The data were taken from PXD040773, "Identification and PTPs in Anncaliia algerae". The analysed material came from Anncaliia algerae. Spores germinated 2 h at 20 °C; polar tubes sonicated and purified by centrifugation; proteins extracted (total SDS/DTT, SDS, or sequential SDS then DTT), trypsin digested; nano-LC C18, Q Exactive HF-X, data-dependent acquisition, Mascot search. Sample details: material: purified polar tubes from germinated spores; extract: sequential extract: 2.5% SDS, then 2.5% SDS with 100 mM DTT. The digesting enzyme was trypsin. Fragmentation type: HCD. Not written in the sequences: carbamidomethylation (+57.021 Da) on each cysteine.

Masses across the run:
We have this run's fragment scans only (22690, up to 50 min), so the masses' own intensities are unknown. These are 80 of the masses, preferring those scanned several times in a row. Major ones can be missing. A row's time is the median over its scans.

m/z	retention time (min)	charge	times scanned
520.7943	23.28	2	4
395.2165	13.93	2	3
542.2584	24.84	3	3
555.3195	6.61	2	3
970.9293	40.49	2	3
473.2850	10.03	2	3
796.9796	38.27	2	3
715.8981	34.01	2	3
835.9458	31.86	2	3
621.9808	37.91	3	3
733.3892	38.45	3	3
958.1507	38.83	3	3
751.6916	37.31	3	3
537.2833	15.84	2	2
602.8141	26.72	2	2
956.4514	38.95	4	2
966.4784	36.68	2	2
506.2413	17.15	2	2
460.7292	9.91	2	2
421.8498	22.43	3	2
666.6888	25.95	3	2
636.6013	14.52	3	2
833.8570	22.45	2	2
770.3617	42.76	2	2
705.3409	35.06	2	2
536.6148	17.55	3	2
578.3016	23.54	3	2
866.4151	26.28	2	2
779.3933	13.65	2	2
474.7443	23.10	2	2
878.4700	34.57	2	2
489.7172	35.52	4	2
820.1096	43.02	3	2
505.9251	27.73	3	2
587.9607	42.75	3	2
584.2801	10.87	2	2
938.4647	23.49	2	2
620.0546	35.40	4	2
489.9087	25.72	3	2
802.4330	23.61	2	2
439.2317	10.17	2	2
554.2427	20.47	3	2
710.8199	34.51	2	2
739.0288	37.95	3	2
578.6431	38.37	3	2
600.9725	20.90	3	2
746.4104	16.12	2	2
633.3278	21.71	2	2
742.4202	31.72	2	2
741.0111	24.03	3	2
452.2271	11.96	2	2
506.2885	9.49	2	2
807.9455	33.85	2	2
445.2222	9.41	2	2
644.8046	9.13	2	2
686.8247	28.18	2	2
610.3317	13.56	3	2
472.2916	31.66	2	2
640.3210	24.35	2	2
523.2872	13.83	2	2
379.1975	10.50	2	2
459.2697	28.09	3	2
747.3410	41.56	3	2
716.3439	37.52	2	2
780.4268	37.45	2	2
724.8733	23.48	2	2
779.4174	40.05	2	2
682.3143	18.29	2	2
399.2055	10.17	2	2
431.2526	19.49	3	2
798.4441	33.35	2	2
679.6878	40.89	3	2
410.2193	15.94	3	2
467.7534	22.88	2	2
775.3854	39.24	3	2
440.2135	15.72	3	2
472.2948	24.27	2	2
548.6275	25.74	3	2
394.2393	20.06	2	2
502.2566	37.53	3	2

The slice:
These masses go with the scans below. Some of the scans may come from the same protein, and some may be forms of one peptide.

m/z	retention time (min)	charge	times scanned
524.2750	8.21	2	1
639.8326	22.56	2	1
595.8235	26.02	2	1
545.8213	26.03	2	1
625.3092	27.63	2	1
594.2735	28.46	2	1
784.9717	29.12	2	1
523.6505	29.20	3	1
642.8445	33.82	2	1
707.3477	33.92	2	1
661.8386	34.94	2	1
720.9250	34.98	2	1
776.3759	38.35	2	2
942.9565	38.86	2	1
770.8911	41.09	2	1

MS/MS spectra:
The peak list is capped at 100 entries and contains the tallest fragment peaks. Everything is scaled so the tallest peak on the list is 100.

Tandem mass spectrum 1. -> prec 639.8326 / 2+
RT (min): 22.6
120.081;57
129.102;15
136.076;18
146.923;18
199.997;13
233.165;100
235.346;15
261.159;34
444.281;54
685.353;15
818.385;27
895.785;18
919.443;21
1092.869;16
Candidate: FIVTGSDDPSIK
Match confidence: probable, 90%
Protein: Coatomer WD associated region domain-containing protein (H312_03026, A0A059EY12)
Peaks accounted for:
- 233.17: a(2)
- 120.08: imm F
- 444.28: y(4)
- 261.16: b(2)
- 818.39: y(8)
- 919.44: y(9)
- 129.10: y(1)-H2O

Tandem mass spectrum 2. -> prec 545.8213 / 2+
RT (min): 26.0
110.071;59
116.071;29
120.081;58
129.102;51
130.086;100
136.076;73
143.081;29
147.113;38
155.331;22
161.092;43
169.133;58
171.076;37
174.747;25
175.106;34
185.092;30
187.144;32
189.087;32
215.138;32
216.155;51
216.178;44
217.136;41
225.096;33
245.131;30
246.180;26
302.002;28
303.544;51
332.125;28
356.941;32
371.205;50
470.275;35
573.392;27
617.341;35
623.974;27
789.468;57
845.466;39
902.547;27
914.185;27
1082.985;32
Candidate: STLTDTLIVK
Match confidence: secure, 99%
Protein: Elongation factor 2 (H312_02739, A0A059EXU3)
Peaks accounted for:
- 130.09: y(1)-NH3
- 789.47: y(7)
- 129.10: y(1)-H2O
- 161.09: a(2)
- 845.47: b(8)
- 147.11: y(1)
- 171.08: b(2)-H2O
- 189.09: b(2)
- 573.39: y(5)
- 902.55: y(8)
- 246.18: y(2)

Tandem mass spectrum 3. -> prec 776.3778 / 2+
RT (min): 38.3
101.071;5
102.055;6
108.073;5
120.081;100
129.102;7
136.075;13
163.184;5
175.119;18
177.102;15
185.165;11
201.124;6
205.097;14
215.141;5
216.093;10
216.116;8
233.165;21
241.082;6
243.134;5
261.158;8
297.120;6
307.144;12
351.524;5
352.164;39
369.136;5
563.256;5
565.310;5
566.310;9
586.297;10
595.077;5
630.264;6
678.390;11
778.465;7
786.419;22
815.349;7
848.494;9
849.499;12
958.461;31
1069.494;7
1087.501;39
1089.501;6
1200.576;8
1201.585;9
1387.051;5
Candidate: GFFIEGDSIFYTR
Match confidence: secure, 99%
Protein: Coatomer WD associated region domain-containing protein (H312_03026, A0A059EY12)
Peaks accounted for:
- 120.08: imm F
- 1087.50: y(9)
- 352.16: b(3)
- 958.46: y(8)
- 786.42: y(6)
- 233.17: internal FI-CO
- 175.12: y(1)
- 177.10: a(2)
- 205.10: b(2)
- 136.08: imm Y
- 586.30: y(4)
- 261.16: internal FI
- 1069.49: y(9)-H2O
- 102.06: imm E
- 201.12: internal SI
- 243.13: internal IE
- 215.14: internal IE-CO

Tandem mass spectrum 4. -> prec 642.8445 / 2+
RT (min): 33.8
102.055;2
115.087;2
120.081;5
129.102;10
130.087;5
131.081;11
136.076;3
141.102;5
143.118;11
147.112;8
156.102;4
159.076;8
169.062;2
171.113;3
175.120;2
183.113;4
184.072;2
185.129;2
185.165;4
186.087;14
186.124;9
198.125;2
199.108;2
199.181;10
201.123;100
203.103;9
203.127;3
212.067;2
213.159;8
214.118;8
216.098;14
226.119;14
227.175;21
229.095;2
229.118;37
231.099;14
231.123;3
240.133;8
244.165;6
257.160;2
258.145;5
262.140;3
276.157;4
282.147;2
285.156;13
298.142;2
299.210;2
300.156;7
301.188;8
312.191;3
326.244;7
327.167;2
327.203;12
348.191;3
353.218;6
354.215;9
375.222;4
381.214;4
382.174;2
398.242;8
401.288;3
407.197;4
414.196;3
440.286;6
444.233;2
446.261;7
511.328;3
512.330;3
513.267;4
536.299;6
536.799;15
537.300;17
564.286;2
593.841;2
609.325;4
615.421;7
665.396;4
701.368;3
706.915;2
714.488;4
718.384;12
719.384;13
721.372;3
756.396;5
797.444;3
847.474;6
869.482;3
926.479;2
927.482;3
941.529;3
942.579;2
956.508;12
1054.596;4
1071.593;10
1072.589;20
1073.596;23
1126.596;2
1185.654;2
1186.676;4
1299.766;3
Candidate: SAGISLFYAIDK
Match confidence: probable, 90%
Protein: Elongation factor 2 (H312_02739, A0A059EXU3)
Peaks accounted for:
- 216.10: b(3)
- 956.51: y(8)
- 131.08: a(2)
- 129.10: y(1)-H2O
- 159.08: b(2)
- 147.11: y(1)
- 446.26: y(4)
- 120.08: imm F
- 130.09: y(1)-NH3
- 756.40: y(6)
- 609.33: y(5)
- 375.22: y(3)
- 869.48: y(7)
- 262.14: y(2)
- 136.08: imm Y
Apparently also in the isolation window: DLANVILIPQKPTIMEK (3+, m/z 641.71): b(2) 229.12, y(2) 276.16, b(3) 300.16, y(3) 407.20, b(4) 414.20, b(5) 513.27, y(6) 718.38, y(9) 1071.59

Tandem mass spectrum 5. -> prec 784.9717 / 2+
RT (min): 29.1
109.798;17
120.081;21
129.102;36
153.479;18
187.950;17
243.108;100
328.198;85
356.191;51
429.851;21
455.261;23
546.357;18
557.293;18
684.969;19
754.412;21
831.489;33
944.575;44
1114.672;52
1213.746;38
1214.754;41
Candidate: AGNIVGIIGIDSALKK
Match confidence: probable, 90%
Protein: Elongation factor 2 (H312_02739, A0A059EXU3)
Peaks accounted for:
- 243.11: b(3)
- 328.20: a(4)
- 1114.67: y(11)
- 356.19: b(4)
- 944.58: y(9)
- 1214.75: y(12) isotope
- 1213.75: y(12)
- 129.10: y(1)-H2O
- 831.49: y(8)
- 455.26: b(5)
- 546.36: y(5)

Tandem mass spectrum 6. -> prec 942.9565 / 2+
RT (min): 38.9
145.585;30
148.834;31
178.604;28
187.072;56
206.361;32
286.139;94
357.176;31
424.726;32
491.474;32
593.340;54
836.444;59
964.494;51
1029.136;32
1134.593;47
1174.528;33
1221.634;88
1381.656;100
Candidate: GEVAFCSGLQGWGFTLR
Match confidence: secure, 99%
Protein: Elongation factor 2 (H312_02739, A0A059EXU3)
Peaks accounted for:
- 1381.66: y(12)
- 286.14: b(3)
- 1221.63: y(11)
- 836.44: y(7)
- 187.07: b(2)
- 593.34: y(5)
- 964.49: y(8)
- 1134.59: y(10)
- 357.18: b(4)

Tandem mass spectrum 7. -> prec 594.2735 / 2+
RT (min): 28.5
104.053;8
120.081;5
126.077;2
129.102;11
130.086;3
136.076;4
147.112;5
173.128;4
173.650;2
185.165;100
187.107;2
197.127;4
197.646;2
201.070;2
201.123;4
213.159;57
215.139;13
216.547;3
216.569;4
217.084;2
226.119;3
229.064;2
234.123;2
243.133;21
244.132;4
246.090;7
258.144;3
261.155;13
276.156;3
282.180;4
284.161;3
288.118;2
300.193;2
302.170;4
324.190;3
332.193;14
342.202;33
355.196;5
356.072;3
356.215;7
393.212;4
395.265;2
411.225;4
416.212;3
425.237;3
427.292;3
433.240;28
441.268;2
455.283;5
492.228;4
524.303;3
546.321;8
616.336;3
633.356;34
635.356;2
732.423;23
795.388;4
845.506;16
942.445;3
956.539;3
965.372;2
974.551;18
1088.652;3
Candidate: MNFGFVTDEK
Match confidence: probable, 90%
Protein: Coatomer WD associated region domain-containing protein (H312_03026, A0A059EY12)
Peaks accounted for:
- 129.10: y(1)-H2O
- 104.05: imm M
- 246.09: b(2)
- 147.11: y(1)
- 120.08: imm F
- 795.39: y(7)
- 492.23: y(4)
- 130.09: y(1)-NH3
- 258.14: y(2)-H2O
- 276.16: y(2)
- 942.45: y(8)
- 229.06: b(2)-NH3

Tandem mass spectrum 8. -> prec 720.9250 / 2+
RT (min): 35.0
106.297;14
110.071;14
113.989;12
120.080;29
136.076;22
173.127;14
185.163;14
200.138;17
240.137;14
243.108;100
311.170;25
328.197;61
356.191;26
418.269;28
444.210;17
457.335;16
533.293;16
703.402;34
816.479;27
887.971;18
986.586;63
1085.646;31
Against scan 5, this peptide measures about 128.09 Da lighter. The peaks in common include scan 5's b(3) and b(4). Shifted by that mass: scan 5's y(5) to 418.27 (y(4) here), y(8) to 703.40 (y(7) here), y(9) to 816.48 (y(8) here), y(11) to 986.59 (y(10) here), y(12) to 1085.65 (y(11) here).
Candidate: AGNIVGIIGIDSALK
Match confidence: secure, 99%
Protein: Elongation factor 2 (H312_02739, A0A059EXU3)
Peaks accounted for:
- 243.11: b(3)
- 986.59: y(10)
- 328.20: a(4)
- 703.40: y(7)
- 1085.65: y(11)
- 418.27: y(4)
- 816.48: y(8)
- 356.19: b(4)
- 533.29: y(5)

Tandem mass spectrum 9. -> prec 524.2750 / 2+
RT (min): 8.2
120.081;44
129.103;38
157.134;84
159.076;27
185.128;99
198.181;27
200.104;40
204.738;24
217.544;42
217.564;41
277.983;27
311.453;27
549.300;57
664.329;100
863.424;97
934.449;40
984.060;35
Candidate: IAAQDSSTVR
Match confidence: probable, 90%
Protein: Elongation factor 2 (H312_02739, A0A059EXU3)
Peaks accounted for:
- 664.33: y(6)
- 185.13: b(2)
- 863.42: y(8)
- 157.13: a(2)
- 549.30: y(5)
- 200.10: internal AQ
- 934.45: y(9)

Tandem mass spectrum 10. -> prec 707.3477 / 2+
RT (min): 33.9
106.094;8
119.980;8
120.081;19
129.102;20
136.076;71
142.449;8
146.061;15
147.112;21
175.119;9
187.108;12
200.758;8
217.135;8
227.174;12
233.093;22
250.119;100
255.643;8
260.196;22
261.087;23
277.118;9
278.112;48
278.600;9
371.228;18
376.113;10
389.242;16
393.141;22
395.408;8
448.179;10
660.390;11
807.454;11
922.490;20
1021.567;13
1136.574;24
Candidate: NYDVDFTGIELK
Match confidence: secure, 99%
Protein: Elongation factor 2 (H312_02739, A0A059EXU3)
Peaks accounted for:
- 250.12: a(2)
- 136.08: imm Y
- 278.11: b(2)
- 1136.57: y(10)
- 261.09: b(2)-NH3
- 260.20: y(2)
- 393.14: b(3)
- 147.11: y(1)
- 129.10: y(1)-H2O
- 922.49: y(8)
- 120.08: imm F
- 371.23: y(3)-H2O
- 389.24: y(3)
- 1021.57: y(9)
- 807.45: y(7)
- 660.39: y(6)
- 376.11: b(3)-NH3

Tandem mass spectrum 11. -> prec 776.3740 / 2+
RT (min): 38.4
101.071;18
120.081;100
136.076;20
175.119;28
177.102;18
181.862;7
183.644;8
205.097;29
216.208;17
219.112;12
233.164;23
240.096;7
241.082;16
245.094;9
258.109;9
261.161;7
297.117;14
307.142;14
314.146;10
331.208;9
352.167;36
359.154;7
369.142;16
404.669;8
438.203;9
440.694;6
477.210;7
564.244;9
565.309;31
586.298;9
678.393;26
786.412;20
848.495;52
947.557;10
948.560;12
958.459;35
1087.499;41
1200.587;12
Same precursor as scan 3 and at about the same time. The peaks in common include that scan's b(2), b(3), y(1), y(4), y(6), y(8) and y(9).
Candidate: GFFIEGDSIFYTR
Match confidence: secure, 99%
Protein: Coatomer WD associated region domain-containing protein (H312_03026, A0A059EY12)
Peaks accounted for:
- 120.08: imm F
- 1087.50: y(9)
- 352.17: b(3)
- 958.46: y(8)
- 205.10: b(2)
- 175.12: y(1)
- 233.16: internal FI-CO
- 136.08: imm Y
- 786.41: y(6)
- 177.10: a(2)
- 1200.59: y(10)
- 586.30: y(4)
- 261.16: internal FI

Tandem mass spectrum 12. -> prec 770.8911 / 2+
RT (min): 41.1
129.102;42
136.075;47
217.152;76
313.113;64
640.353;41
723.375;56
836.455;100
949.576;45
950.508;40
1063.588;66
Candidate: DNTFNLLNTLGYR
Match confidence: probable, 90%
Protein: Coatomer WD associated region domain-containing protein (H312_03026, A0A059EY12)
Peaks accounted for:
- 836.46: y(7)
- 1063.59: y(9)
- 313.11: b(3)-H2O
- 723.38: y(6)
- 136.08: imm Y

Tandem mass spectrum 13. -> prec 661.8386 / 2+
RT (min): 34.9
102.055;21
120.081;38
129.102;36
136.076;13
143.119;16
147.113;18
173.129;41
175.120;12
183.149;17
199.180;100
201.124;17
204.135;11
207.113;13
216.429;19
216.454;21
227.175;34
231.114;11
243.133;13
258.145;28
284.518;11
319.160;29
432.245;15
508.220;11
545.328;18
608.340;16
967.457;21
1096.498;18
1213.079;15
Candidate: IIECFDLLDGK
Match confidence: secure, 99%
Protein: Coatomer WD associated region domain-containing protein (H312_03026, A0A059EY12)
Peaks accounted for:
- 199.18: a(2)
- 120.08: imm F
- 129.10: y(1)-H2O
- 227.18: b(2)
- 319.16: y(3)
- 967.46: y(8)
- 102.06: imm E
- 147.11: y(1)
- 545.33: y(5)
- 1096.50: y(9)
- 432.25: y(4)
- 243.13: internal IE
- 204.14: y(2)

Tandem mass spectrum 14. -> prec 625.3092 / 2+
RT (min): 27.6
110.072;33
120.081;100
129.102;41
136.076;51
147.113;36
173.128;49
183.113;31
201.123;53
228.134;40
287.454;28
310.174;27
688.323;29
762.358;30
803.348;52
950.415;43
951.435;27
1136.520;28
Candidate: ISVFDTNYYK
Match confidence: secure, 99%
Protein: Coatomer WD associated region domain-containing protein (H312_03026, A0A059EY12)
Peaks accounted for:
- 120.08: imm F
- 201.12: b(2)
- 803.35: y(6)
- 136.08: imm Y
- 173.13: a(2)
- 950.42: y(7)
- 129.10: y(1)-H2O
- 147.11: y(1)
- 183.11: b(2)-H2O
- 688.32: y(5)
- 1136.52: y(9)
- 310.17: y(2)

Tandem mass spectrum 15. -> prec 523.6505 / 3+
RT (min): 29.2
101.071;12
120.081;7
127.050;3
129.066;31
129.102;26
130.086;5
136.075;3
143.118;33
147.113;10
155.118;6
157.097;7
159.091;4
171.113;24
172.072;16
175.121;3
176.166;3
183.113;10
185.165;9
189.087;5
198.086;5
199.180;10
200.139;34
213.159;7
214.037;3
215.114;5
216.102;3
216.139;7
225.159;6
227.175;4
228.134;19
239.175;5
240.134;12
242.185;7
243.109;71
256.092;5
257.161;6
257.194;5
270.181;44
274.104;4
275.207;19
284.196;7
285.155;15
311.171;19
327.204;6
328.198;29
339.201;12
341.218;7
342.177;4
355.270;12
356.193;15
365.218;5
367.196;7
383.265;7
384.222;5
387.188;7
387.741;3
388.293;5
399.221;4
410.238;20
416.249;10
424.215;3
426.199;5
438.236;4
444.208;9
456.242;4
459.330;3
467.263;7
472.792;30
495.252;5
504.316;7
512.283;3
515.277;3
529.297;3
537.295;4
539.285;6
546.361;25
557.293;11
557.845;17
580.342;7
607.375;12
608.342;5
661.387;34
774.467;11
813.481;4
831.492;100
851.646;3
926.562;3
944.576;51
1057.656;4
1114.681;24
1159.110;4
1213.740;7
Same neutral mass as scan 5, in a different charge state and at about the same time. The peaks in common include scan 5's b(3), b(4), y(5), y(8), y(9), y(11) and y(12).
Candidate: AGNIVGIIGIDSALKK
Match confidence: secure, 99%
Protein: Elongation factor 2 (H312_02739, A0A059EXU3)
Peaks accounted for:
- 831.49: y(8)
- 243.11: b(3)
- 944.58: y(9)
- 270.18: internal IVG
- 200.14: internal NI-CO
- 661.39: y(6)
- 143.12: internal GI-CO
- 129.07: b(2)
- 472.79: y(9)²⁺
- 328.20: a(4)
- 129.10: y(1)-H2O
- 546.36: y(5)
- 1114.68: y(11)
- 171.11: internal GI
- 275.21: y(2)
- 228.13: internal NI
- 557.85: y(11)²⁺
- 172.07: internal GN
- 285.16: internal GNI
- 356.19: b(4)
- 607.38: y(12)²⁺
- 101.07: a(2)
- 774.47: y(7)
- 147.11: y(1)
- 199.18: internal II-CO
- 416.25: y(8)²⁺
- 185.17: internal IV-CO
- 383.27: internal IVGI
- 213.16: internal IV
- 341.22: internal GIIG
- 157.10: internal VG
- 1213.74: y(12)
- 284.20: internal GII
- 242.19: internal LK
- 387.19: internal IDSA
- 327.20: internal NIV
- 130.09: y(1)-NH3
- 495.25: b(6)-NH3
- 256.09: internal DSA-H2O
- 384.22: internal GNIV
- 215.11: a(3)
- 608.34: b(7)-NH3
- 388.29: y(3)
- 399.22: internal IGID
- 438.24: b(5)-NH3
- 227.18: internal II
- 1057.66: y(10)
- 274.10: internal DSA
- 813.48: y(8)-H2O
- 459.33: y(4)
- 926.56: y(9)-H2O
- 512.28: b(6)
- 387.74: y(7)²⁺

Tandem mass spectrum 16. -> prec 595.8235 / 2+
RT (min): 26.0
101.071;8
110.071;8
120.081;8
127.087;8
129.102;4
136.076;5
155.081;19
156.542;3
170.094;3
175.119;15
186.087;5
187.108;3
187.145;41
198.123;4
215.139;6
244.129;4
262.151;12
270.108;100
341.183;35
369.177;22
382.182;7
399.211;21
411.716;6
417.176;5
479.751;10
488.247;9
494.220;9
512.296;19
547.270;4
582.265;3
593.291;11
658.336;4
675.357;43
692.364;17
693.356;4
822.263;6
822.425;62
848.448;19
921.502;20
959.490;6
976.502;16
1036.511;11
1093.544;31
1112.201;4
Candidate: TIQGVVVMMGR
Match confidence: secure, 99%
Protein: Elongation factor 2 (H312_02739, A0A059EXU3)
Peaks accounted for:
- 187.15: a(2)
- 848.45: y(8)
- 692.36: y(6)
- 976.50: y(9)
- 175.12: y(1)
- 593.29: y(5)
- 494.22: y(4)
- 101.07: imm Q
- 959.49: b(9)
- 215.14: b(2)

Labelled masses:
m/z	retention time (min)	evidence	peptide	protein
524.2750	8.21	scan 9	IAAQDSSTVR	Elongation factor 2 (A0A059EXU3)
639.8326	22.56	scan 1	FIVTGSDDPSIK	Coatomer WD associated region domain-containing protein (A0A059EY12)
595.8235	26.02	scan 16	TIQGVVVMMGR	Elongation factor 2 (A0A059EXU3)
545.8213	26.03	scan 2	STLTDTLIVK	Elongation factor 2 (A0A059EXU3)
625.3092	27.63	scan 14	ISVFDTNYYK	Coatomer WD associated region domain-containing protein (A0A059EY12)
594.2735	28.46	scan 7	MNFGFVTDEK	Coatomer WD associated region domain-containing protein (A0A059EY12)
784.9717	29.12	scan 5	AGNIVGIIGIDSALKK	Elongation factor 2 (A0A059EXU3)
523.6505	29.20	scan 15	AGNIVGIIGIDSALKK	Elongation factor 2 (A0A059EXU3)
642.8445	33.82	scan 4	SAGISLFYAIDK	Elongation factor 2 (A0A059EXU3)
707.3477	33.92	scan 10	NYDVDFTGIELK	Elongation factor 2 (A0A059EXU3)
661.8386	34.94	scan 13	IIECFDLLDGK	Coatomer WD associated region domain-containing protein (A0A059EY12)
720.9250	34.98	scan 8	AGNIVGIIGIDSALK	Elongation factor 2 (A0A059EXU3)
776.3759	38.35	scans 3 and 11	GFFIEGDSIFYTR	Coatomer WD associated region domain-containing protein (A0A059EY12)
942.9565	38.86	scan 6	GEVAFCSGLQGWGFTLR	Elongation factor 2 (A0A059EXU3)
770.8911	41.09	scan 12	DNTFNLLNTLGYR	Coatomer WD associated region domain-containing protein (A0A059EY12)

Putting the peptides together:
- Scans 1, 3, 7, 11, 12, 13 and 14: 6 peptides of Coatomer WD associated region domain-containing protein (H312_03026, A0A059EY12). These scans cover residues 72-81, 179-190, 271-293, 327-339 and 510-520 of its 650 residues.
- Scans 2, 4, 5, 6, 8, 9, 10, 15 and 16: 8 peptides of Elongation factor 2 (H312_02739, A0A059EXU3). These scans cover residues 33-42, 45-54, 71-82, 211-227, 312-323, 440-450 and 460-475 of its 849 residues.